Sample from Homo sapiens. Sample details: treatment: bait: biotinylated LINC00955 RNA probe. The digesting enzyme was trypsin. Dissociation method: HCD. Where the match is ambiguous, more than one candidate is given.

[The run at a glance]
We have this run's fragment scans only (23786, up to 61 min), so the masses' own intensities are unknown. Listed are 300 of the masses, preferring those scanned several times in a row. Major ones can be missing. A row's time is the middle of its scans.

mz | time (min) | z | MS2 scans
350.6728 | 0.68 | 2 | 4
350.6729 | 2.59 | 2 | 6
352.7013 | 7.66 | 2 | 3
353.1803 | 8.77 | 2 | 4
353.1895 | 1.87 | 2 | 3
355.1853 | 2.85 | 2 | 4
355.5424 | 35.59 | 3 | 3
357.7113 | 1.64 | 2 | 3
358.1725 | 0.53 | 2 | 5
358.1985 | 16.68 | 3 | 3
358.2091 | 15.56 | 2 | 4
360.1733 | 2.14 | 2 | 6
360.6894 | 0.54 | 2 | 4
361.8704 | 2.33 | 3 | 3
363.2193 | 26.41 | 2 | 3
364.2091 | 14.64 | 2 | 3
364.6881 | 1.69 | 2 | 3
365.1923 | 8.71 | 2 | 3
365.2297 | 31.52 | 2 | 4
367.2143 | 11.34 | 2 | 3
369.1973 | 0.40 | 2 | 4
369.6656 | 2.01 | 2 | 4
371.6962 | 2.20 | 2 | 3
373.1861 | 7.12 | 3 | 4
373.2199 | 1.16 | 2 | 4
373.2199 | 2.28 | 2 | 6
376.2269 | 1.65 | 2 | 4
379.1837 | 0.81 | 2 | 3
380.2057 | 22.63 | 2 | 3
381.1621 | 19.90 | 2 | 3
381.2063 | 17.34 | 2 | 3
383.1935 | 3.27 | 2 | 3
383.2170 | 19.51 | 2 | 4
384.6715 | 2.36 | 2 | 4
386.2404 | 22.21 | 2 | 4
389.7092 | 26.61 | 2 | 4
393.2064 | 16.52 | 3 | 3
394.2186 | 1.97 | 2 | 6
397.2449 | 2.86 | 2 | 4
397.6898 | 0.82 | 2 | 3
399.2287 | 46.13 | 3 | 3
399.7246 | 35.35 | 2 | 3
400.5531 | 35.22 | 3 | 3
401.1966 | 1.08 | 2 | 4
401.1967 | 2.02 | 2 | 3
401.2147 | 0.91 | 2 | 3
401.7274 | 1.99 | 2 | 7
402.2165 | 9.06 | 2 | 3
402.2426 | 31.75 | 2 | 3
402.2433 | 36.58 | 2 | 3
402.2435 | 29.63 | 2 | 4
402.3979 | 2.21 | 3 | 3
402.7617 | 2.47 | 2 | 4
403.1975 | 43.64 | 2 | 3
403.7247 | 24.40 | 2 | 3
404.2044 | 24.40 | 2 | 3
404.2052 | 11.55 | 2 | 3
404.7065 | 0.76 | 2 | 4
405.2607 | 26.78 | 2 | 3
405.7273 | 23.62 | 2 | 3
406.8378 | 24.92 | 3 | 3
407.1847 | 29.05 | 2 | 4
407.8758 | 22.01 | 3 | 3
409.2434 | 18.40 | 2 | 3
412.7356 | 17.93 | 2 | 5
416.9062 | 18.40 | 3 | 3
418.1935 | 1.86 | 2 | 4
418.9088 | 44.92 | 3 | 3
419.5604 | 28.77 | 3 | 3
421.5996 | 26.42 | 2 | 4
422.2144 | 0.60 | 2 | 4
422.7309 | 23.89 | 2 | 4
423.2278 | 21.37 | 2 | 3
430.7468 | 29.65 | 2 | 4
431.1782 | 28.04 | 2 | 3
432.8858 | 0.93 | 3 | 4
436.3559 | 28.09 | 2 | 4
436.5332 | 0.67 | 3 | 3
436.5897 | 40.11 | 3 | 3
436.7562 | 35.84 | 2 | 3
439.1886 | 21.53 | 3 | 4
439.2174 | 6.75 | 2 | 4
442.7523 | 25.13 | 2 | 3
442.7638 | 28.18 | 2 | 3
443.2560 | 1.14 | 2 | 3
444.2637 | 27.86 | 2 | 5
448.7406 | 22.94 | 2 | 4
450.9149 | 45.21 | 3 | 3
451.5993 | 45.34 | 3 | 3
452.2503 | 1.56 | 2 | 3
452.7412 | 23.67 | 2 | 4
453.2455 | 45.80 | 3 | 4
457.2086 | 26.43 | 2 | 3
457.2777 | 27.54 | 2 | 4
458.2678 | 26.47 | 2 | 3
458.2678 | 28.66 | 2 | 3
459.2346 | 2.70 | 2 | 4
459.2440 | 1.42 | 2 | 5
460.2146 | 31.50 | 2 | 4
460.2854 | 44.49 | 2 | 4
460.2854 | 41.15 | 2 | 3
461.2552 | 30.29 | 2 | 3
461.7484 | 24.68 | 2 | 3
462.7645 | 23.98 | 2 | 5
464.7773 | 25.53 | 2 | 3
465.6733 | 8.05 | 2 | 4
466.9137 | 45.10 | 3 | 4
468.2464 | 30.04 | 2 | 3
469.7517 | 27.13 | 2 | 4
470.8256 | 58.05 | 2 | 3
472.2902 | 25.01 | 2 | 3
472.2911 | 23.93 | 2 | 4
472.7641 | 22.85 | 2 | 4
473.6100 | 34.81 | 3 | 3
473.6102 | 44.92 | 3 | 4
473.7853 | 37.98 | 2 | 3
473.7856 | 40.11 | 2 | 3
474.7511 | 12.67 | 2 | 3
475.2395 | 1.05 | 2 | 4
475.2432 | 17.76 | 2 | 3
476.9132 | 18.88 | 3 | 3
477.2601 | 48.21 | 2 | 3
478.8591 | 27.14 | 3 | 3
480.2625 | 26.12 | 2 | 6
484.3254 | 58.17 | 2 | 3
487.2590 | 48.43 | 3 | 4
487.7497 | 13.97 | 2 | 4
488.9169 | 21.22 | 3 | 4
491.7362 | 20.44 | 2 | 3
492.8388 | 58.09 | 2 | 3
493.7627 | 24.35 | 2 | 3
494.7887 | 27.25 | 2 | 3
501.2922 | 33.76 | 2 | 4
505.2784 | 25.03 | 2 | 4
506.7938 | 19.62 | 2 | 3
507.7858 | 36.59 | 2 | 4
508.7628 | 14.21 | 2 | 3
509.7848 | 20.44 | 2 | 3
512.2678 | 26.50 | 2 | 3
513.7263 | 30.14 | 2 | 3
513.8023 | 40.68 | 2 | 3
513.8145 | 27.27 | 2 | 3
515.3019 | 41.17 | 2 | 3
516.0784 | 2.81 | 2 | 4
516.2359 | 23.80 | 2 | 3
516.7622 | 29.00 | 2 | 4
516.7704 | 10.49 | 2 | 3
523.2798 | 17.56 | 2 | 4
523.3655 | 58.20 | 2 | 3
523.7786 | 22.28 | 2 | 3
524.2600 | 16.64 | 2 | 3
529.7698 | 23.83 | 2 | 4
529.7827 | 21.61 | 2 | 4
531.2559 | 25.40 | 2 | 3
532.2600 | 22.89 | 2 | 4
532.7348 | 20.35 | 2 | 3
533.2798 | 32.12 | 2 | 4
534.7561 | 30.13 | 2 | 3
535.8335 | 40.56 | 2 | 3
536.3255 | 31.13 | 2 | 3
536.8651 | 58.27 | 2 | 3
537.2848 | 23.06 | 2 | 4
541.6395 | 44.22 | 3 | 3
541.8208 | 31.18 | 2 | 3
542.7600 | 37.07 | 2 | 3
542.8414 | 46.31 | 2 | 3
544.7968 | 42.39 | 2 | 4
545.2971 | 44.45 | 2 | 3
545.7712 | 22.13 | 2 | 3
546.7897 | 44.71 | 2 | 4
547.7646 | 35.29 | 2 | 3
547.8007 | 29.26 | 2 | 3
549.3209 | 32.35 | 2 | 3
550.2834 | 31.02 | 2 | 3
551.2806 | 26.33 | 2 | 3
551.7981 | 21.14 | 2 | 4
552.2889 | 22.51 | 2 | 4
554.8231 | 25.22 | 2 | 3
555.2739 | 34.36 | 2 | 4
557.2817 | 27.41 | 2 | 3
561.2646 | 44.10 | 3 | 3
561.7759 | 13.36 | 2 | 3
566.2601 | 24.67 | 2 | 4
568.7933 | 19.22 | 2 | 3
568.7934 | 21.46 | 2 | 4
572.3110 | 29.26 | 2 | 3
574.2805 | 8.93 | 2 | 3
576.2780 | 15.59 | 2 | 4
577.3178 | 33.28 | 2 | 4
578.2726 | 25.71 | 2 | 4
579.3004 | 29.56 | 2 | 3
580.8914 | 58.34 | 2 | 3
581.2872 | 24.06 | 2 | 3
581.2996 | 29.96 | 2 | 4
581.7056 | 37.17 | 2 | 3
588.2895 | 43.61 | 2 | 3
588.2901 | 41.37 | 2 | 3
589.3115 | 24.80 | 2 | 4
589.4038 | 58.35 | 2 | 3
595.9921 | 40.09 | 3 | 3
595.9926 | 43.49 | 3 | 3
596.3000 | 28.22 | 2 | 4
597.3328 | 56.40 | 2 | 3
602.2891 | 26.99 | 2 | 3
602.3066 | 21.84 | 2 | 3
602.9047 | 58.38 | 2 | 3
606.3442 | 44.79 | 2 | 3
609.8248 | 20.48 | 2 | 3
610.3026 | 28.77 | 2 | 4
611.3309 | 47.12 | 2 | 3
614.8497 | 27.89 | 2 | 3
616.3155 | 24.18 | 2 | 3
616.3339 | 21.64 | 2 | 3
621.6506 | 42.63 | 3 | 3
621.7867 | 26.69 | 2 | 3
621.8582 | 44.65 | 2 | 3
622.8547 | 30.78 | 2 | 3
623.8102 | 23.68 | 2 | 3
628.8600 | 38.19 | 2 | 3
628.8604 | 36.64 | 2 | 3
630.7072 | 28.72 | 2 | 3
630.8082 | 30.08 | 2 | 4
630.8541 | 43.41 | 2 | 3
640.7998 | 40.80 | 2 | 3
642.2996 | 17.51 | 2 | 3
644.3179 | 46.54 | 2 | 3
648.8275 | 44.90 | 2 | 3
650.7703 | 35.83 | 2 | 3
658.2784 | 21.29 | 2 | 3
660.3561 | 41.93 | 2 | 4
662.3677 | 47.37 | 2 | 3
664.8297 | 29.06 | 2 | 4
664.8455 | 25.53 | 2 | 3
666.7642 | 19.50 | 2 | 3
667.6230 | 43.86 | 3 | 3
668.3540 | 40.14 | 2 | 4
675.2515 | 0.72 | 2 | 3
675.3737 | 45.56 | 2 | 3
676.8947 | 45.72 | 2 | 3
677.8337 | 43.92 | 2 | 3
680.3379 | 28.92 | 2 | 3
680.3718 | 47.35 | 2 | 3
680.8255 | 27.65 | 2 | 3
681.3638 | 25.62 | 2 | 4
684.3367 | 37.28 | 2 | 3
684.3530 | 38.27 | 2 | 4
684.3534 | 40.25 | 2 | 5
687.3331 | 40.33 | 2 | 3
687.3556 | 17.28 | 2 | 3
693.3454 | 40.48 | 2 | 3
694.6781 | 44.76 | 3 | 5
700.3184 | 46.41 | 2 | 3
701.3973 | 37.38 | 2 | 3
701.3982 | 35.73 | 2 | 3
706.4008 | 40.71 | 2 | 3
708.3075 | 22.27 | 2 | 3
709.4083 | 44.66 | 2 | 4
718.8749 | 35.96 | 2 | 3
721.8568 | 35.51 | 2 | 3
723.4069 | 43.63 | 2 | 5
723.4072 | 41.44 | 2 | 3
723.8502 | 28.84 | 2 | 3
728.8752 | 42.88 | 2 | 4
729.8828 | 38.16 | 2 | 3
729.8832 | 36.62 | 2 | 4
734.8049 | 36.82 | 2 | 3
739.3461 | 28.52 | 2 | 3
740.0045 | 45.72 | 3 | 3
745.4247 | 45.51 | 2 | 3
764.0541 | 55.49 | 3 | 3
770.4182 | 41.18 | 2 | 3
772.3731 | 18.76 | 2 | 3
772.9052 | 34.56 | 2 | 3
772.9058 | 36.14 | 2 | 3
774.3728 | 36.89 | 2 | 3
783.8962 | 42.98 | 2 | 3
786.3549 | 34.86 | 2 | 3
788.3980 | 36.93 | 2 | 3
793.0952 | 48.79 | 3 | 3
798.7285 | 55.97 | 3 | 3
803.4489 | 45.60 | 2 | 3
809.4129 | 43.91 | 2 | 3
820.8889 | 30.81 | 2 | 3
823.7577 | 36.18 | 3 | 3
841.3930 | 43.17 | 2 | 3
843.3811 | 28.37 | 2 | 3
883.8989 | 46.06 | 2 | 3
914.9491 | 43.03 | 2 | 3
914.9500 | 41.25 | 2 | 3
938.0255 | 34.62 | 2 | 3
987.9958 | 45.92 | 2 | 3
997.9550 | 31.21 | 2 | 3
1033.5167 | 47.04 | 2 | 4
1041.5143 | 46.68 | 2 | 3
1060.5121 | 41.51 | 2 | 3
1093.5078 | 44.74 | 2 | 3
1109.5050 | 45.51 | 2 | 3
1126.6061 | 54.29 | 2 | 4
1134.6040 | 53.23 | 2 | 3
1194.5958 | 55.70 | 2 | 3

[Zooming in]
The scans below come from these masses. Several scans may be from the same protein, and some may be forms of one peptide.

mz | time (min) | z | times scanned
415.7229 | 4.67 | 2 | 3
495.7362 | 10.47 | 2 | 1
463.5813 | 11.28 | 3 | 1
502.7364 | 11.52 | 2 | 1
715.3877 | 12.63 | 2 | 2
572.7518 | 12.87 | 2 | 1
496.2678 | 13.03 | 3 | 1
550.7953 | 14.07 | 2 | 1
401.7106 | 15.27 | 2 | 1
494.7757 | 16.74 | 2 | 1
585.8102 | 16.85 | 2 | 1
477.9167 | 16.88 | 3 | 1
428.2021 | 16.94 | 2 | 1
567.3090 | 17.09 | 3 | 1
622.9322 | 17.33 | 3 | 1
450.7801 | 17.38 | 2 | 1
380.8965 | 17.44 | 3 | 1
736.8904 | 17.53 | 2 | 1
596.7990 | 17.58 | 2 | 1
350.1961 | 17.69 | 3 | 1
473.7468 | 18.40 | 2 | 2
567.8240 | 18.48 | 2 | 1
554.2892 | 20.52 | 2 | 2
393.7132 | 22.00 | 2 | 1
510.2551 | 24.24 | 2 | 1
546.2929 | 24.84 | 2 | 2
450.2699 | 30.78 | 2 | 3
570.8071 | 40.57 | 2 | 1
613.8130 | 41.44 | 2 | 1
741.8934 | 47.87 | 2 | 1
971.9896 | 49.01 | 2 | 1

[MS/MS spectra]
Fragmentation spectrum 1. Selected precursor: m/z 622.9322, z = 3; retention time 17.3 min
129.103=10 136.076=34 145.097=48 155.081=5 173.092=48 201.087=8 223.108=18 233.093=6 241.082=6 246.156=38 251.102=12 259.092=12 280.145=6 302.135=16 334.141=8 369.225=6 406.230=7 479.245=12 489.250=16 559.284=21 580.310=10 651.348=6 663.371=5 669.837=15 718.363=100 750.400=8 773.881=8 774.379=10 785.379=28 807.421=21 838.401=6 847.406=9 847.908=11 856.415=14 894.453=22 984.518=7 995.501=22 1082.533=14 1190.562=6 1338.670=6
Plausible peptides: no confident match
Part of the spectrum fits: TAEEPPQEKAPEPTDAR [z=3] - b2 (173.092); y2 (246.156); b3 (302.135); y5 (559.284); y7 (785.379); y8 (856.415); y12 (1338.670)

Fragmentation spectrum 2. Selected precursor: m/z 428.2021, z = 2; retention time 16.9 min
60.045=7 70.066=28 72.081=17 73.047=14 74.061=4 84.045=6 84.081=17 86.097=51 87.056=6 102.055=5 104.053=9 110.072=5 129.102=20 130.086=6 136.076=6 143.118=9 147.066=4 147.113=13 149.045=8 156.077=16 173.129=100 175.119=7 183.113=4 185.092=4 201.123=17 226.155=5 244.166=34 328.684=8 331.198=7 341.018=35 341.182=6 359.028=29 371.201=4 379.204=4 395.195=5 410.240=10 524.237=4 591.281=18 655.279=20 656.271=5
Plausible peptides: {"SLMETM[Oxidation]K": "99%"}
From: Cyclin-dependent kinase 11A (CDK11A, Q9UQ88) (or a close relative)
Ions assigned: a1 (60.045); T immonium (74.061); E-H2O immonium (84.045); K-NH3 immonium (84.081); L/I immonium (86.097); E immonium (102.055); M immonium (104.053); y1-H2O (129.102); y1-NH3 (130.086); y1 (147.113); a2 (173.129); b2-H2O (183.113); b2 (201.123); y3-CH4SO (331.198); y3 (395.195); y4 (524.237); y5-CH4SO (591.281); y5 (655.279)

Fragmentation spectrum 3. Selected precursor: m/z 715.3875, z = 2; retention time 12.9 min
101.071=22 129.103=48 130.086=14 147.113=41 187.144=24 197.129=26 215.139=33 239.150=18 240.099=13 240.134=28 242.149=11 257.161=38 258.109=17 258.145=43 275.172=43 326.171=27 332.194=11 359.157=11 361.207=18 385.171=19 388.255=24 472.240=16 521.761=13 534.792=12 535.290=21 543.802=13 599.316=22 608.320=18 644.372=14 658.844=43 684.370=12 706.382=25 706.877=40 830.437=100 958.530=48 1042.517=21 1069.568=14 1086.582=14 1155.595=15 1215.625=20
Plausible peptides: {"LTEQKGEQQIQK": "99%"}
From: FACT complex subunit SPT16 (SUPT16H, Q9Y5B9)
Ions assigned: Q immonium (101.071); y1-H2O (129.103); y1-NH3 (130.086); y1 (147.113); a2 (187.144); b2-H2O (197.129); b2 (215.139); int. EQ-H2O (240.099); int. QI (242.149); y2-H2O (257.161); int. EQ (258.109); y2-NH3 (258.145); y2 (275.172); b3-H2O (326.171); int. TEQ (359.157); y3 (388.255); b4 (472.240); b9^2 (521.761); y9-H2O^2 (534.792); y9-NH3^2 (535.290); y9^2 (543.802); y10-H2O^2 (599.316); y10^2 (608.320); y5 (644.372); y11^2 (658.844); p-H2O^2 (706.382); p-NH3^2 (706.877); y7 (830.437); y8 (958.530); b9 (1042.517); y9-NH3 (1069.568); y9 (1086.582); b10 (1155.595); y10 (1215.625)

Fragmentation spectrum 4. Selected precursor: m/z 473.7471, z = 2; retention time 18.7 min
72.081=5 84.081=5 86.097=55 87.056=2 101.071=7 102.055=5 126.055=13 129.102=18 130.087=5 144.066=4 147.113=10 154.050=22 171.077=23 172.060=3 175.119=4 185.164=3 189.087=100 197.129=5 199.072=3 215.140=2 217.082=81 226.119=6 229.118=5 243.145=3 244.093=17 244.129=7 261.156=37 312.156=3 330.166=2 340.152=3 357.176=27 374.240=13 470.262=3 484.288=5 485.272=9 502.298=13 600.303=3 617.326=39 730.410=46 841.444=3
Plausible peptides: {"SEIDQINK": "99%"}
From: Cyclin-dependent kinase 11A (CDK11A, Q9UQ88) (or a close relative)
Ions assigned: K-NH3 immonium (84.081); L/I immonium (86.097); N immonium (87.056); Q immonium (101.071); E immonium (102.055); y1-H2O (129.102); y1-NH3 (130.087); y1 (147.113); a2 (189.087); b2-H2O (199.072); b2 (217.082); int. ID (229.118); y2-H2O (243.145); int. DQ (244.093); y2-NH3 (244.129); y2 (261.156); b3-H2O (312.156); b3 (330.166); int. IDQ (357.176); y3 (374.240); int. IDQI (470.262); y4-H2O (484.288); y4-NH3 (485.272); y4 (502.298); y5-NH3 (600.303); y5 (617.326); y6 (730.410); y7-H2O (841.444)

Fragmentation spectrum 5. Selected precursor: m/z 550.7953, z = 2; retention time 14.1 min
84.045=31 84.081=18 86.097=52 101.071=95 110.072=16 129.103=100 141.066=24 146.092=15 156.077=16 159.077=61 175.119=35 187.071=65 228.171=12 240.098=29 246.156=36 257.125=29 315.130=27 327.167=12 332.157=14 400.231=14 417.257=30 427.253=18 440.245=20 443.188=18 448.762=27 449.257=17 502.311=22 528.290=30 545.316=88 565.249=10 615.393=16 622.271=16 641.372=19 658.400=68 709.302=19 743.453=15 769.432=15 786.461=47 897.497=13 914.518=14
Plausible peptides: {"GEQQIQK[Carbamyl]AR": "90%"}
From: FACT complex subunit SPT16 (SUPT16H, Q9Y5B9)
Ions assigned: E-H2O immonium (84.045); L/I immonium (86.097); Q immonium (101.071); a2 (159.077); y1 (175.119); b2 (187.071); y2 (246.156); int. QQ (257.125); b3 (315.130); y3-NH3 (400.231); y3 (417.257); b4 (443.188); y4-NH3 (528.290); y4 (545.316); y5-NH3 (641.372); y5 (658.400); y6-NH3 (769.432); y6 (786.461); y7-NH3 (897.497); y7 (914.518)

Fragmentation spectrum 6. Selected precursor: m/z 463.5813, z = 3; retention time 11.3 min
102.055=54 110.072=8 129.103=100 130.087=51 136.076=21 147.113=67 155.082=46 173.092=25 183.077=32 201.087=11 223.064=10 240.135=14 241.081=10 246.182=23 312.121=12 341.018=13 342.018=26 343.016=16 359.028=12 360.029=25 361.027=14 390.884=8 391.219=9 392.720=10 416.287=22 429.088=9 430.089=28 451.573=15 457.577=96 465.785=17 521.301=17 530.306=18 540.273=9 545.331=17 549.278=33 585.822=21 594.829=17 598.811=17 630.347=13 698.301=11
Plausible peptides: {"EAEEKEKEGIVK": "99%"}
From: FACT complex subunit SPT16 (SUPT16H, Q9Y5B9)
Ions assigned: a1 (102.055); y1-H2O (129.103); y1-NH3 (130.087); y1 (147.113); a2 (173.092); b2-H2O (183.077); b2 (201.087); y2 (246.182); b3-H2O (312.121); y4 (416.287); p-H2O^3 (457.577); y8^2 (465.785); y9-H2O^2 (521.301); y9^2 (530.306); y5 (545.331); y10-H2O^2 (585.822); y10^2 (594.829); y11^2 (630.347); b6-H2O (698.301)

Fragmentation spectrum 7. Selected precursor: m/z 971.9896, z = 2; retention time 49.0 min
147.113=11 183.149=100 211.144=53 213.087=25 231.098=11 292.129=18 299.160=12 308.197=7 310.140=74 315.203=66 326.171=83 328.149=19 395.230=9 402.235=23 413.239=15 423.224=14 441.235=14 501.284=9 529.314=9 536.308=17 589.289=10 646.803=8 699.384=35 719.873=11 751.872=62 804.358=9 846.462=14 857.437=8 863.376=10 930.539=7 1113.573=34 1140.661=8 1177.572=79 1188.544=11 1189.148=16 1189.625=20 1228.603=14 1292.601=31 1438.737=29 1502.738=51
Plausible peptides: {"ETPLPIDPSM[Oxidation]FPTWPAK": "99%"}
From: Cyclin-dependent kinase 11A (CDK11A, Q9UQ88) (or a close relative)
Ions assigned: y1 (147.113); int. PL-CO (183.149); int. PL (211.144); b2-H2O (213.087); b2 (231.098); int. PLP (308.197); b3-H2O (310.140); y3 (315.203); int. PID (326.171); b3 (328.149); a4 (413.239); b4-H2O (423.224); b4 (441.235); y4 (501.284); int. PLPID (536.308); y10^2 (589.289); y11^2 (646.803); y6 (699.384); y13-CH4SO^2 (719.873); y13^2 (751.872); y10-CH4SO (1113.573); y10 (1177.572); y11-CH4SO (1228.603); y11 (1292.601); y13-CH4SO (1438.737); y13 (1502.738)

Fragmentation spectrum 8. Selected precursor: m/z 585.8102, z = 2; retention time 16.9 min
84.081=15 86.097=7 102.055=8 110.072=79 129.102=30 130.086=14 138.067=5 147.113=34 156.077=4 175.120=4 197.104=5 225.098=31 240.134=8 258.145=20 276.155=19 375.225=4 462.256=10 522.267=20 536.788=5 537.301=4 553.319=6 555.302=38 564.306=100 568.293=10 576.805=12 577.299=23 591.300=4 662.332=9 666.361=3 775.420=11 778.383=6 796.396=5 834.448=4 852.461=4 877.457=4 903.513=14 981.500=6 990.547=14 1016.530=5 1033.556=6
Plausible peptides: {"HSK[Carbamyl]LAESVEK": "85%", "another sequence or form": "15%"}
From: FACT complex subunit SPT16 (SUPT16H, Q9Y5B9)
Ions assigned: K-NH3 immonium (84.081); L/I immonium (86.097); E immonium (102.055); H immonium (110.072); y1-H2O (129.102); y1-NH3 (130.086); y1 (147.113); a2 (197.104); b2 (225.098); y2-H2O (258.145); y2 (276.155); y3 (375.225); y4 (462.256); p-H2O^2 (576.805); p-NH3^2 (577.299); y5 (591.300); y6 (662.332); y7 (775.420); b7-H2O (778.383); b7 (796.396); b8-H2O (877.457); y9-NH3 (1016.530); y9 (1033.556)

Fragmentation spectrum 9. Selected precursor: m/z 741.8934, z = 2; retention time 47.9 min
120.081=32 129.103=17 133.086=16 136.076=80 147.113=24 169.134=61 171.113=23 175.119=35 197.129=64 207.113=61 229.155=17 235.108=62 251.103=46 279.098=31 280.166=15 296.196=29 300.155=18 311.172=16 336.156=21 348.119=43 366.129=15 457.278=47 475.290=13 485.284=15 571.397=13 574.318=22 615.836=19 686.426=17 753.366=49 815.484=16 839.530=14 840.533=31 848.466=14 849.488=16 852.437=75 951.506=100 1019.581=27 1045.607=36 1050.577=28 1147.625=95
Plausible peptides: {"AYTPVVVTQWYR": "99%"}
From: Cyclin-dependent kinase 11A (CDK11A, Q9UQ88)
Ions assigned: Y immonium (136.076); int. PV-CO (169.134); y1 (175.119); int. PV (197.129); a2 (207.113); b2 (235.108); int. PVV (296.196); b3 (336.156); y9^2 (574.318); y10-H2O^2 (615.836); y5 (753.366); y6 (852.437); y7 (951.506); y8 (1050.577); y9 (1147.625)

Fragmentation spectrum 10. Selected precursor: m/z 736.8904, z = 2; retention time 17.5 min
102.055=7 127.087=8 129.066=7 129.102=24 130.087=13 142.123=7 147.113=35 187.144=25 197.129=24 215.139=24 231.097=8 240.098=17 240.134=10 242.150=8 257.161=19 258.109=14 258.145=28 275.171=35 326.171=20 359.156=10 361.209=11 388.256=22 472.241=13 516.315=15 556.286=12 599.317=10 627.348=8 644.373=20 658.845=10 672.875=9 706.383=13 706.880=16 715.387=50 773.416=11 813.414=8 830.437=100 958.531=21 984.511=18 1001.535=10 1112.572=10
Relative to scan 3, the neutral mass is about 43.01 Da heavier. Shared peaks include scan 3's b2, b4, y1, y2, y3, y5 and y7. Moved by the same mass: that scan's y8 to 1001.535.
Plausible peptides: {"LTEQK[Carbamyl]GEQQIQK": "90%"}
From: FACT complex subunit SPT16 (SUPT16H, Q9Y5B9)
Ions assigned: E immonium (102.055); y1-H2O (129.102); y1-NH3 (130.087); y1 (147.113); a2 (187.144); b2-H2O (197.129); b2 (215.139); int. TE (231.097); int. EQ-H2O (240.098); int. QI (242.150); y2-H2O (257.161); int. EQ (258.109); y2-NH3 (258.145); y2 (275.171); b3-H2O (326.171); int. TEQ (359.156); y3 (388.256); b4 (472.241); y4 (516.315); y5-NH3 (627.348); y5 (644.373); y6 (773.416); y7-NH3 (813.414); y7 (830.437); y8-NH3 (984.511); y8 (1001.535); y9-NH3 (1112.572)

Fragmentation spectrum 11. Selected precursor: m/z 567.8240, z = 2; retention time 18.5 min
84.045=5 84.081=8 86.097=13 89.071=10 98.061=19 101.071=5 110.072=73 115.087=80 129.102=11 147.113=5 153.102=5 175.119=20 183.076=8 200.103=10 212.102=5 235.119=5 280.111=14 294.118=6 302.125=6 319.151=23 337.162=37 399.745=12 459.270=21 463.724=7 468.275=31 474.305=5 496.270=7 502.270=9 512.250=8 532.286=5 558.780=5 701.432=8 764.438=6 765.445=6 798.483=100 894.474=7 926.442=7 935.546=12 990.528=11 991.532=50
Plausible peptides: {"AQHPNIVTVR": "99%"}
From: Cyclin-dependent kinase 11A (CDK11A, Q9UQ88) (or a close relative)
Ions assigned: Q-NH3 immonium (84.045); L/I immonium (86.097); Q immonium (101.071); H immonium (110.072); y1 (175.119); b2-NH3 (183.076); b2 (200.103); int. PN (212.102); int. HP (235.119); b3-H2O (319.151); b3 (337.162); y7^2 (399.745); y8-H2O^2 (459.270); y8^2 (468.275); y4 (474.305); y6 (701.432); y7 (798.483); y8 (935.546)

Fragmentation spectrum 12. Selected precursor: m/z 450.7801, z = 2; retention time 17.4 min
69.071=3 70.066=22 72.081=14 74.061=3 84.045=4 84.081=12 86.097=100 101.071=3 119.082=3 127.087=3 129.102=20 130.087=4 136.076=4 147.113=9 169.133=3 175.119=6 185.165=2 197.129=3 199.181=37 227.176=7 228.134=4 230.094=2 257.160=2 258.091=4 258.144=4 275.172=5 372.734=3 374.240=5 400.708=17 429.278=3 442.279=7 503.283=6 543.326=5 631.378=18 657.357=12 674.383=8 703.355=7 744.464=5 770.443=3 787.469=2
Plausible peptides: {"IIK[Carbamyl]EVQK": "90%"}
From: FACT complex subunit SPT16 (SUPT16H, Q9Y5B9) (or a close relative)
Ions assigned: V immonium (72.081); E-H2O immonium (84.045); K-NH3 immonium (84.081); L/I immonium (86.097); Q immonium (101.071); y1-H2O (129.102); y1-NH3 (130.087); y1 (147.113); a2 (199.181); b2 (227.176); int. VQ (228.134); y2-H2O (257.160); y2-NH3 (258.144); y2 (275.172); y3 (374.240); y4 (503.283); y5-NH3 (657.357); y5 (674.383); y6-NH3 (770.443); y6 (787.469)

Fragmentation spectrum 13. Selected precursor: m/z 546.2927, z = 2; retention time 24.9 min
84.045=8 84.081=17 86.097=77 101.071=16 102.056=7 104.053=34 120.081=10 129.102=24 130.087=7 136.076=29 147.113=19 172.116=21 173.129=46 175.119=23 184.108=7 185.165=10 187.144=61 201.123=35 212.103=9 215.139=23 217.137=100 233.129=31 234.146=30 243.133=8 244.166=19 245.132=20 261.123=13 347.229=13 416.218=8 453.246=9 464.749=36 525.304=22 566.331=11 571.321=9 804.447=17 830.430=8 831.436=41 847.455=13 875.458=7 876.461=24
Plausible peptides: {"MIEAIK[Carbamyl]ESK": "40%", "another sequence or form": "60%"}
From: FACT complex subunit SPT16 (SUPT16H, Q9Y5B9), if the peptide is right
Ions assigned: E-H2O immonium (84.045); K-NH3 immonium (84.081); L/I immonium (86.097); E immonium (102.056); M immonium (104.053); y1-H2O (129.102); y1-NH3 (130.087); y1 (147.113); a2 (217.137); y2 (234.146); b2 (245.132); y7-NH3 (830.430); y7 (847.455)

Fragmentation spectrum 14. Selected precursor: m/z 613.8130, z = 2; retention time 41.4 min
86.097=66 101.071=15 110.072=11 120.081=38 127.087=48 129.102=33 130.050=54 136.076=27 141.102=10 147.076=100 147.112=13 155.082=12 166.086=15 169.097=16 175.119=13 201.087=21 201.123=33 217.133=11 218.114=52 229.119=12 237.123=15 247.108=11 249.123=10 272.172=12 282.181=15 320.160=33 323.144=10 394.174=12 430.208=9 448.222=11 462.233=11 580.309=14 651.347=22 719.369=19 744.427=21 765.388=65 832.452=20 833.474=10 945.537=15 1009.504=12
Plausible peptides: {"DITIHANPFAQ": "99%"}
From: Peptidyl-prolyl cis-trans isomerase-like 3 (PPIL3, Q9H2H8)
Ions assigned: L/I immonium (86.097); Q immonium (101.071); H immonium (110.072); F immonium (120.081); y1-NH3 (130.050); y1 (147.076); y2-NH3 (201.087); a2 (201.123); y2 (218.114); b2 (229.119); int. HAN (323.144); int. ANPF (430.208); y4 (462.233); b5 (580.309); b6 (651.347); b7 (765.388); b9 (1009.504)
Probably co-isolated: APILIATDVASR [z=2] - b2 (169.097); y1 (175.119); b3 (282.181); y7 (719.369); y8 (832.452); y9 (945.537)

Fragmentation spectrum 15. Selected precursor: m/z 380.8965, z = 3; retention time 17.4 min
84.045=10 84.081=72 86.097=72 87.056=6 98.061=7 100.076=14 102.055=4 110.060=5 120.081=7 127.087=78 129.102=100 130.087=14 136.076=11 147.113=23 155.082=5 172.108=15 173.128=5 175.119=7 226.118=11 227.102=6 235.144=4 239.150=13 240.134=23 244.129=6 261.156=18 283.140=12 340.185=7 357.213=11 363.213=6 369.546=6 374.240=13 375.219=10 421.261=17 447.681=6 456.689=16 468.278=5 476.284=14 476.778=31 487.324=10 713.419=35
Plausible peptides: {"K[Carbamyl]QKPELLNK": "45%", "[Carbamyl]-KQKPELLNK": "40%"}
From: FACT complex subunit SPT16 (SUPT16H, Q9Y5B9)
Ions assigned (first sequence): E-H2O immonium (84.045); K-NH3 immonium (84.081); L/I immonium (86.097); N immonium (87.056); E immonium (102.055); y1-H2O (129.102); y1-NH3 (130.087); y1 (147.113); y2-NH3 (244.129); y2 (261.156); b2-NH3 (283.140); int. PEL (340.185); y6^2 (357.213); y3 (374.240); p-NH3^3 (375.219); y7^2 (421.261); int. KPEL (468.278); y8-H2O^2 (476.284); y8-NH3^2 (476.778); y4 (487.324); y6 (713.419)

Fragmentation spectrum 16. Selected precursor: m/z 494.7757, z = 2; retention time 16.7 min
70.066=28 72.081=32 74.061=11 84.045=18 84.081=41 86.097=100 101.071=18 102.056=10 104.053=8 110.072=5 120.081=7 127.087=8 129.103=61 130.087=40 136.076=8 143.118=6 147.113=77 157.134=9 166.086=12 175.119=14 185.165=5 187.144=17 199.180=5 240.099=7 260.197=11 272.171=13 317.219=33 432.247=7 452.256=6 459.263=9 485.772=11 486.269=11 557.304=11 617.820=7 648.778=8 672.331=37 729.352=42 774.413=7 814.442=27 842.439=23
Plausible peptides: {"RISAEDGLK": "99%"}
From: Cyclin-dependent kinase 11A (CDK11A, Q9UQ88) (or a close relative)
Ions assigned: E-H2O immonium (84.045); K-NH3 immonium (84.081); L/I immonium (86.097); E immonium (102.056); y1-H2O (129.103); y1-NH3 (130.087); y1 (147.113); y2 (260.197); y3 (317.219); y4 (432.247); p-H2O^2 (485.772); p-H2O^2 iso1 (486.269); b5 (557.304); b6 (672.331); b7 (729.352); a8 (814.442); b8 (842.439)

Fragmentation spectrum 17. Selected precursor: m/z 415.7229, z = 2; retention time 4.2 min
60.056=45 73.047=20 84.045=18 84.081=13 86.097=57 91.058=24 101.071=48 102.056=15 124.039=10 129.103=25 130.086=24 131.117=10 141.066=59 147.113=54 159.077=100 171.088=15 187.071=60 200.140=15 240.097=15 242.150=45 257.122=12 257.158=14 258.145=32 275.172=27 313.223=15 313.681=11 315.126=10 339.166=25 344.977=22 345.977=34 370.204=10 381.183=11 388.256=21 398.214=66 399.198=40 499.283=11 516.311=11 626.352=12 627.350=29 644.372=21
Compared with scan 3, this peptide measures about 599.33 Da lighter. The peaks in common include scan 3's y1, y2, y3 and y5.
Plausible peptides: {"GEQQIQK": "99%"}
From: FACT complex subunit SPT16 (SUPT16H, Q9Y5B9)
Ions assigned: E-H2O immonium (84.045); K-NH3 immonium (84.081); L/I immonium (86.097); Q immonium (101.071); E immonium (102.056); y1-H2O (129.103); y1-NH3 (130.086); y1 (147.113); a2 (159.077); b2 (187.071); int. QI (242.150); int. QQ (257.122); y2-H2O (257.158); y2-NH3 (258.145); y2 (275.172); b3 (315.126); y3 (388.256); y4-NH3 (499.283); y4 (516.311); y5-NH3 (627.350); y5 (644.372)

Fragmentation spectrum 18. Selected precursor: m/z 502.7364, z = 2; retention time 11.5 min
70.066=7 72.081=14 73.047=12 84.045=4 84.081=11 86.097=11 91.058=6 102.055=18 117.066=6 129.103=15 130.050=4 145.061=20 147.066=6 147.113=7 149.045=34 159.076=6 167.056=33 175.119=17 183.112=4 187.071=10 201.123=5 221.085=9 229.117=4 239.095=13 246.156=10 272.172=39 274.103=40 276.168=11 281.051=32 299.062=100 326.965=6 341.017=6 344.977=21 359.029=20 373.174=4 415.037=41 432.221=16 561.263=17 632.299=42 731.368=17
Plausible peptides: {"SGEVAEGEAR": "99%"}
From: E3 SUMO-protein ligase CBX4 (CBX4, O00257)
Ions assigned: V immonium (72.081); E-H2O immonium (84.045); E immonium (102.055); a2 (117.066); b2 (145.061); y1 (175.119); y2 (246.156); b3 (274.103); b4 (373.174); y4 (432.221); y5 (561.263); y6 (632.299); y7 (731.368)

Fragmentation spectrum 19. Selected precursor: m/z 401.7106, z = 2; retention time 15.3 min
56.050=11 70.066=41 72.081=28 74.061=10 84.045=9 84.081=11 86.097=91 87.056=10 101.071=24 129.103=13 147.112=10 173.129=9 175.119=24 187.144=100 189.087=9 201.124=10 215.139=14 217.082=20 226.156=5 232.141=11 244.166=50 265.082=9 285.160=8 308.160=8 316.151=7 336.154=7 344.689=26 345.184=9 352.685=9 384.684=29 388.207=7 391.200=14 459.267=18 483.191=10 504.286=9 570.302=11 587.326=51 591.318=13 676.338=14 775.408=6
Plausible peptides: {"NPSLM[Oxidation]PK": "99%"}
From: FACT complex subunit SPT16 (SUPT16H, Q9Y5B9)
Ions assigned: P immonium (70.066); K-NH3 immonium (84.081); L/I immonium (86.097); a1 (87.056); y1-H2O (129.103); y1 (147.112); y2-H2O (226.156); y2 (244.166); y6^2 (344.689); y3 (391.200); y4 (504.286); y5 (591.318)

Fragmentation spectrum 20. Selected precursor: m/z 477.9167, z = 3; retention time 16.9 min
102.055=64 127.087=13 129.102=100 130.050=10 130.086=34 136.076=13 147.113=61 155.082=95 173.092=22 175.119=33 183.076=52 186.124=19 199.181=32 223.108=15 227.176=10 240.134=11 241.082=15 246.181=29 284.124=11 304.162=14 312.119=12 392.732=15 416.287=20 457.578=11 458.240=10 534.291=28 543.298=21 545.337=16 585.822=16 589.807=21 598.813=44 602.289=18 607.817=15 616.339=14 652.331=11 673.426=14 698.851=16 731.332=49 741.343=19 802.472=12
Against scan 6, this peptide measures about 43.01 Da heavier. Shared peaks include scan 6's y1, y2, y4 and y5. Shifted by that mass, divided by the ion's charge: scan 6's y10^2 to 616.339.
Plausible peptides: {"EAEEK[Carbamyl]EKEGIVK": "85%", "another sequence or form": "15%"}
From: FACT complex subunit SPT16 (SUPT16H, Q9Y5B9)
Ions assigned: a1 (102.055); y1-H2O (129.102); y1-NH3 (130.086); y1 (147.113); a2 (173.092); b2-H2O (183.076); y2 (246.181); b3-H2O (312.119); y7-H2O^2 (392.732); y4 (416.287); y9-NH3^2 (543.298); y5 (545.337); y10-NH3^2 (607.817); y10^2 (616.339); y6 (673.426); y7 (802.472)

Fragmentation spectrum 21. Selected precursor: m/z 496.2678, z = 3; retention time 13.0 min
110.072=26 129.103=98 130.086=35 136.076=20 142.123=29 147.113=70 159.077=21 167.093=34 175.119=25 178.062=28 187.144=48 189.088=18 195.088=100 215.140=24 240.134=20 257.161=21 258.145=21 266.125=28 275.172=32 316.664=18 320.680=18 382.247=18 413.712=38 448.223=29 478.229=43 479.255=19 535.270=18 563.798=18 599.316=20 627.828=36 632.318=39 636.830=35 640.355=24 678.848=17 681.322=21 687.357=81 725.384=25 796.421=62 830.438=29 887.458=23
Relative to scan 3, the neutral mass is about 57.02 Da heavier. The peaks in common include that scan's b2, y1 and y2. Moved by the same mass, divided by the ion's charge: scan 3's y7 to 887.458, y10^2 to 636.830, y11^2 to 687.357.
Plausible peptides: {"LTEQKGE[Carbamidomethyl]QQIQK": "60%", "LTE[Carbamidomethyl]QKGEQQIQK": "10%", "another sequence or form": "30%"}
From: FACT complex subunit SPT16 (SUPT16H, Q9Y5B9), if the peptide is right
Ions assigned (first sequence): y1-H2O (129.103); y1-NH3 (130.086); y1 (147.113); a2 (187.144); b2 (215.140); y2-H2O (257.161); y2-NH3 (258.145); y2 (275.172); y9-NH3^2 (563.798); y10-H2O^2 (627.828); y10^2 (636.830); y11-NH3^2 (678.848); y11^2 (687.357); y6 (830.438); y7 (887.458)

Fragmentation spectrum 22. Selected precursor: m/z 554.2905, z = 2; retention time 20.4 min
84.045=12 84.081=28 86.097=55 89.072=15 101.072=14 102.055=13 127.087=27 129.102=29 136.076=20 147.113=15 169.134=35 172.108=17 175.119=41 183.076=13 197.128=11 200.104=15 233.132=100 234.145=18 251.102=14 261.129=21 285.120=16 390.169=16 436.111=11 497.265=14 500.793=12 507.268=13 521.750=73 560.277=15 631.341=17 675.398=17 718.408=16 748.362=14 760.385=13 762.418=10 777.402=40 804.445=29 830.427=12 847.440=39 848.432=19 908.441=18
Plausible peptides: {"M[Oxidation]IEAIK[Carbamyl]ESK": "50%", "another sequence or form": "50%"}
From: FACT complex subunit SPT16 (SUPT16H, Q9Y5B9), if the peptide is right
Ions assigned: E-H2O immonium (84.045); K-NH3 immonium (84.081); L/I immonium (86.097); E immonium (102.055); y1-H2O (129.102); y1 (147.113); b2-CH4SO (197.128); a2 (233.132); y2 (234.145); b2 (261.129); b3 (390.169); y6 (718.408); y7-NH3 (830.427)

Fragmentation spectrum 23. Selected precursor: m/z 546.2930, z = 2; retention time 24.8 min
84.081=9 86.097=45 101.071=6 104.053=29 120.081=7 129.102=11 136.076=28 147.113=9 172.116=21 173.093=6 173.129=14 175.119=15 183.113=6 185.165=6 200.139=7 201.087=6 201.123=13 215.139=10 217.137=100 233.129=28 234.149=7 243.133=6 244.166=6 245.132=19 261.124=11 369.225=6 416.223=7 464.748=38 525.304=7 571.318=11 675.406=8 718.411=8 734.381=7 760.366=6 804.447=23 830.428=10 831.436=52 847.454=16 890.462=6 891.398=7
Plausible peptides: {"MIEAIK[Carbamyl]ESK": "75%", "another sequence or form": "25%"}
From: FACT complex subunit SPT16 (SUPT16H, Q9Y5B9), if the peptide is right
Ions assigned: K-NH3 immonium (84.081); L/I immonium (86.097); M immonium (104.053); y1-H2O (129.102); y1 (147.113); a2 (217.137); b2 (245.132); y6 (718.411); y7-NH3 (830.428); y7 (847.454)

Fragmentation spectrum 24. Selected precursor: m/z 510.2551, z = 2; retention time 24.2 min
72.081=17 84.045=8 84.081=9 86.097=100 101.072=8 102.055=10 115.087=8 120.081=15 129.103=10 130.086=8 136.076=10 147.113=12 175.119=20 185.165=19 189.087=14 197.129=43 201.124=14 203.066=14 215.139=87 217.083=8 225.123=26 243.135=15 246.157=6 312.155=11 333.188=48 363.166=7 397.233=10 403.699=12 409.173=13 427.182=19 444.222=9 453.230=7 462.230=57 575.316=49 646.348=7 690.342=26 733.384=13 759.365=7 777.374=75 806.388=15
Plausible peptides: {"ELSDLESAR": "99%"}
From: Multifunctional protein CAD (CAD, P27708)
Ions assigned: E-H2O immonium (84.045); L/I immonium (86.097); a1 (102.055); y1 (175.119); int. ES-CO (189.087); int. LS (201.124); int. SD (203.066); a2 (215.139); int. ES (217.083); b2-H2O (225.123); b2 (243.135); y2 (246.157); b3-H2O (312.155); y3 (333.188); b4-H2O (427.182); y4-H2O (444.222); y4 (462.230); y5 (575.316); y6 (690.342); y7-H2O (759.365); y7 (777.374)

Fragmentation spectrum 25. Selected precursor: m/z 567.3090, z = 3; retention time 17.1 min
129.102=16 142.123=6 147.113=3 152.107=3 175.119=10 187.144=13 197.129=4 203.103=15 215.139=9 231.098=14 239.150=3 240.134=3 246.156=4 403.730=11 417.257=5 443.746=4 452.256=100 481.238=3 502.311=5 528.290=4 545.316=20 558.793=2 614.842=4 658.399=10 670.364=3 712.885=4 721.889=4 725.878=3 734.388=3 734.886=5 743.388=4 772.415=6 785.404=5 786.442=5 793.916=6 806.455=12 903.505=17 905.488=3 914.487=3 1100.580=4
Against scan 5, the neutral mass is about 599.33 Da heavier. Recurring here: scan 5's y1, y2, y3, y4 and y5.
Plausible peptides: {"LTEQKGEQQIQK[Carbamyl]AR": "90%"}
From: FACT complex subunit SPT16 (SUPT16H, Q9Y5B9)
Ions assigned: y1 (175.119); a2 (187.144); b2-H2O (197.129); b2 (215.139); y2 (246.156); y3 (417.257); y4-NH3 (528.290); y4 (545.316); y10^2 (614.842); y5 (658.399); y11-NH3^2 (670.364); y12-H2O^2 (734.388); y12-NH3^2 (734.886); y12^2 (743.388); y13-NH3^2 (785.404); y13^2 (793.916); y9 (1100.580)

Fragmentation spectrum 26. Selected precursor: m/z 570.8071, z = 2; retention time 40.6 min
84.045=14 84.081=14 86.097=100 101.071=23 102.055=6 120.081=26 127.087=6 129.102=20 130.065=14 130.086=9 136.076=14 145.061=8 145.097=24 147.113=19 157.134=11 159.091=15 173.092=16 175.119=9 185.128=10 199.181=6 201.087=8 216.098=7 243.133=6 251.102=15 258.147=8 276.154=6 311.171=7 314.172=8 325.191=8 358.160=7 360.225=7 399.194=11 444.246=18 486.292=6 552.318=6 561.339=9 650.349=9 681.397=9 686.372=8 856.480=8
Plausible peptides: {"TAFK[Carbamyl]NFIEK": "80%", "[Carbamyl]-TAFKNFIEK": "10%"}
From: FACT complex subunit SPT16 (SUPT16H, Q9Y5B9)
Ions assigned (first sequence): E-H2O immonium (84.045); K-NH3 immonium (84.081); L/I immonium (86.097); E immonium (102.055); F immonium (120.081); y1-H2O (129.102); y1-NH3 (130.086); a2 (145.097); y1 (147.113); b2 (173.092); int. IE (243.133); y2-H2O (258.147); y2 (276.154); y5 (650.349)

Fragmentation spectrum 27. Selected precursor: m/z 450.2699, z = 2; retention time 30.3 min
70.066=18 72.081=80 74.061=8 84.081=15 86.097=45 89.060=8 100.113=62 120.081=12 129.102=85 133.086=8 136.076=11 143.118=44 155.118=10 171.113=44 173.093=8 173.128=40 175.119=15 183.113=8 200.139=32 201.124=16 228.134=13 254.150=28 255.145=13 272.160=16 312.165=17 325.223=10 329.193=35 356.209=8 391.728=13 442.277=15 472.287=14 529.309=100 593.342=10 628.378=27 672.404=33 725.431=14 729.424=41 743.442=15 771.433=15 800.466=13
Plausible peptides: {"[Carbamyl]-LLSTLGPR": "70%", "another sequence or form": "30%"}
From: Spectrin beta chain, non-erythrocytic 5 (SPTBN5, Q9NRC6), if the peptide is right
Ions assigned: P immonium (70.066); T immonium (74.061); L/I immonium (86.097); a1 (129.102); y1 (175.119); int. TLG-H2O (254.150); y2-NH3 (255.145); int. TLG (272.160); y3-NH3 (312.165); y3 (329.193); y4 (442.277); y7 (743.442)

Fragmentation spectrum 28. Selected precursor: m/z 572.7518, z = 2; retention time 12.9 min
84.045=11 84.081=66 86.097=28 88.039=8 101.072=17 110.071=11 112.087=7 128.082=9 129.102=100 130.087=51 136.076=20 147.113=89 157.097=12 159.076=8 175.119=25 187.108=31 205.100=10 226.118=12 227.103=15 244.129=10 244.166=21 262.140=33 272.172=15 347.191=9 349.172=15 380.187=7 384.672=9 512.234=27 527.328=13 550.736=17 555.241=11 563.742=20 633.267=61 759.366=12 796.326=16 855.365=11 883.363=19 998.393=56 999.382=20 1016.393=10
Plausible peptides: {"TMREDYSDK": "99%"}
From: Cyclin-dependent kinase 11A (CDK11A, Q9UQ88) (or a close relative)
Ions assigned: E-H2O immonium (84.045); K-NH3 immonium (84.081); D immonium (88.039); R-NH3 immonium (112.087); y1-H2O (129.102); y1-NH3 (130.087); Y immonium (136.076); y1 (147.113); a2 (205.100); y2-H2O (244.129); y2 (262.140); y3 (349.172); y4 (512.234); p-H2O^2 (563.742); b5 (633.267); b6 (796.326); a7 (855.365); b7 (883.363); b8 (998.393)

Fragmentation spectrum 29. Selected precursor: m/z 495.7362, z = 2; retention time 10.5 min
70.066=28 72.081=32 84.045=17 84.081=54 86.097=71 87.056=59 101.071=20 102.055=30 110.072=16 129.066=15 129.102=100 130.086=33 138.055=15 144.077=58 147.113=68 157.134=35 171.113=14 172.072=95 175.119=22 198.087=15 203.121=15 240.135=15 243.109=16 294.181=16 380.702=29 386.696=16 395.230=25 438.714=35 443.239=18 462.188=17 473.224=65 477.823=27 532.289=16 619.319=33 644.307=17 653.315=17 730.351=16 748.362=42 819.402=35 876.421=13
Plausible peptides: {"[Carbamidomethyl]-GGAESHTFK": "90%"}
From: Cysteine-rich protein 1 (CRIP1, P50238)
Ions assigned: E-H2O immonium (84.045); K-NH3 immonium (84.081); a1 (87.056); int. GA-CO (101.071); E immonium (102.055); H immonium (110.072); int. GA (129.066); y1-H2O (129.102); y1-NH3 (130.086); a2 (144.077); y1 (147.113); b2 (172.072); b3 (243.109); y2 (294.181); y3 (395.230); y8^2 (438.714); y4 (532.289); y5 (619.319); y6-H2O (730.351); y6 (748.362); y7 (819.402); y8 (876.421)

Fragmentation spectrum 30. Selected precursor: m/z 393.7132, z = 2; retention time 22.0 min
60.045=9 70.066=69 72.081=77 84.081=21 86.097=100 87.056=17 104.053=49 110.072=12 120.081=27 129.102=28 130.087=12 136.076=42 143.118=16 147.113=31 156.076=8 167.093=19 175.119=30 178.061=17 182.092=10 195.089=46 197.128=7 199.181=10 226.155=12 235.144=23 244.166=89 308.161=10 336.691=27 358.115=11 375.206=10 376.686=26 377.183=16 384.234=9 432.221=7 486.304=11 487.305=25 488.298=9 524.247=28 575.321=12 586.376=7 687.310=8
Against scan 19, the neutral mass is about 15.99 Da lighter. The peaks in common include that scan's y1 and y2. Moved by the same mass, divided by the ion's charge: scan 19's y3 to 375.206, y5 to 575.321, y6^2 to 336.691.
Plausible peptides: {"NPSLMPK": "99%"}
From: FACT complex subunit SPT16 (SUPT16H, Q9Y5B9)
Ions assigned: S immonium (60.045); P immonium (70.066); K-NH3 immonium (84.081); L/I immonium (86.097); a1 (87.056); M immonium (104.053); y1-H2O (129.102); y1-NH3 (130.087); y1 (147.113); y2-H2O (226.155); y2 (244.166); y6^2 (336.691); y3 (375.206); y5 (575.321)

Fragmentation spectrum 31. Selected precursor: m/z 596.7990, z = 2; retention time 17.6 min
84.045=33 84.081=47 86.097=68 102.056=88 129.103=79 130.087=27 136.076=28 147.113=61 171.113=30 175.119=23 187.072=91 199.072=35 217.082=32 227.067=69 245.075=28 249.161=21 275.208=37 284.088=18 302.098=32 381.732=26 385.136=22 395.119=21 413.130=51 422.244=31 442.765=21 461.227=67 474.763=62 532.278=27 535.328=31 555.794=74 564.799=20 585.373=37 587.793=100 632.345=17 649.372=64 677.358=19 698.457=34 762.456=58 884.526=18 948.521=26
Plausible peptides: {"EDGELNLM[Oxidation]KK": "99%"}
From: FACT complex subunit SPT16 (SUPT16H, Q9Y5B9)
Ions assigned: E-H2O immonium (84.045); K-NH3 immonium (84.081); L/I immonium (86.097); a1 (102.056); y1-H2O (129.103); y1-NH3 (130.087); y1 (147.113); int. GE (187.072); a2 (217.082); b2-H2O (227.067); b2 (245.075); y2 (275.208); b3-H2O (284.088); b3 (302.098); y6^2 (381.732); b4-H2O (413.130); y3 (422.244); y8-CH4SO^2 (442.765); y8^2 (474.763); y9^2 (532.278); y4 (535.328); p-CH4SO^2 (564.799); y5-CH4SO (585.373); p-H2O^2 (587.793); y5-NH3 (632.345); y5 (649.372); y6-CH4SO (698.457); y6 (762.456); y8-CH4SO (884.526); y8 (948.521)

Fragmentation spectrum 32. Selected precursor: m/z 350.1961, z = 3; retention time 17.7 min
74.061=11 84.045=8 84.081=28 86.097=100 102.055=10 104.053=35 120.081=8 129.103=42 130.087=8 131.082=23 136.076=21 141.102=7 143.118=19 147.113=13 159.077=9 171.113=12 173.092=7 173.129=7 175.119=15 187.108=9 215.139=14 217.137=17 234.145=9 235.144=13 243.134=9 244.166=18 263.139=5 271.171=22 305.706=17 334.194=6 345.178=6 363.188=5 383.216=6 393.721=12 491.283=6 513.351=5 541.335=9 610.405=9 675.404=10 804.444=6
Plausible peptides: {"MIEAIKESK": "99%"}
From: FACT complex subunit SPT16 (SUPT16H, Q9Y5B9)
Ions assigned: y1^2 (74.061); E-H2O immonium (84.045); K-NH3 immonium (84.081); L/I immonium (86.097); E immonium (102.055); M immonium (104.053); y1-H2O (129.103); y1-NH3 (130.087); y1 (147.113); y3-H2O^2 (173.092); int. IE-CO (215.139); a2 (217.137); y2 (234.145); int. IE (243.134); y3-H2O (345.178); y3 (363.188); y7-H2O^2 (393.721); y4 (491.283); y6 (675.404); y7 (804.444)

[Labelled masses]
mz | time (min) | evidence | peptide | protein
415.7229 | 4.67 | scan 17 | GEQQIQK | SUPT16H
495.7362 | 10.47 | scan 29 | [Carbamidomethyl]-GGAESHTFK | CRIP1
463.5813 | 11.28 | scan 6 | EAEEKEKEGIVK | SUPT16H
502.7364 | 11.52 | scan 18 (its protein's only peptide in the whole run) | SGEVAEGEAR | CBX4 (rests on one peptide)
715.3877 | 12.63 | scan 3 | LTEQKGEQQIQK | SUPT16H
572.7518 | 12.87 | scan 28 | TMREDYSDK | CDK11A (or a close relative)
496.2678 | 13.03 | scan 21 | LTEQKGE[Carbamidomethyl]QQIQK (uncertain) | SUPT16H, if the peptide is right
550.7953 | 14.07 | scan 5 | GEQQIQK[Carbamyl]AR | SUPT16H
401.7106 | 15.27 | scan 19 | NPSLM[Oxidation]PK | SUPT16H
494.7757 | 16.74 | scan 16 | RISAEDGLK | CDK11A (or a close relative)
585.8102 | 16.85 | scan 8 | HSK[Carbamyl]LAESVEK | SUPT16H
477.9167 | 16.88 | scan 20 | EAEEK[Carbamyl]EKEGIVK | SUPT16H
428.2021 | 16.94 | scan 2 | SLMETM[Oxidation]K | CDK11A (or a close relative)
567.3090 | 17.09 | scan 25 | LTEQKGEQQIQK[Carbamyl]AR | SUPT16H
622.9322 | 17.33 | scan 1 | unknown | -
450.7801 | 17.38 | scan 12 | IIK[Carbamyl]EVQK | SUPT16H (or a close relative)
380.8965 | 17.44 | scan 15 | K[Carbamyl]QKPELLNK (site uncertain) | SUPT16H
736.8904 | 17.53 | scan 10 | LTEQK[Carbamyl]GEQQIQK | SUPT16H
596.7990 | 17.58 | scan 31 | EDGELNLM[Oxidation]KK | SUPT16H
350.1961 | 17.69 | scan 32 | MIEAIKESK | SUPT16H
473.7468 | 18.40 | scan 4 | SEIDQINK | CDK11A (or a close relative)
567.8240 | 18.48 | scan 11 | AQHPNIVTVR | CDK11A (or a close relative)
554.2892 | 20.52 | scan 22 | M[Oxidation]IEAIK[Carbamyl]ESK (uncertain) | SUPT16H, if the peptide is right
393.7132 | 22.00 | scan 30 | NPSLMPK | SUPT16H
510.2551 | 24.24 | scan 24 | ELSDLESAR | CAD
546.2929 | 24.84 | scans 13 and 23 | MIEAIK[Carbamyl]ESK (uncertain) | SUPT16H, if the peptide is right
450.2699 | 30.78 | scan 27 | [Carbamyl]-LLSTLGPR (uncertain) | SPTBN5, if the peptide is right
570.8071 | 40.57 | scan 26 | TAFK[Carbamyl]NFIEK (site uncertain) | SUPT16H
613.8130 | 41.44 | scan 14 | DITIHANPFAQ | PPIL3
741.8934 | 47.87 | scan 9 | AYTPVVVTQWYR | CDK11A
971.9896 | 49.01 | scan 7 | ETPLPIDPSM[Oxidation]FPTWPAK | CDK11A (or a close relative)

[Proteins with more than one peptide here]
- Scans 2, 4, 7, 9, 11, 16 and 28: 7 peptides of Cyclin-dependent kinase 11A (CDK11A, Q9UQ88). These scans cover residues 205-213, 480-489, 513-519, 581-592, 630-637, 699-707 and 713-729 of its 783 residues. 6 of the peptides could also come from a close relative.
- Scans 3, 5, 6, 8, 10, 12, 15, 17, 19, 20, 25, 26, 30, 31 and 32: 12 peptides of FACT complex subunit SPT16 (SUPT16H, Q9Y5B9). These scans cover residues 121-129, 176-185, 214-223, 335-343, 493-506, 514-520, 624-630, 636-647 and 778-786 of its 1047 residues. 1 of the peptides could also come from a close relative. Scans 13, 21, 22 and 23 may belong here too.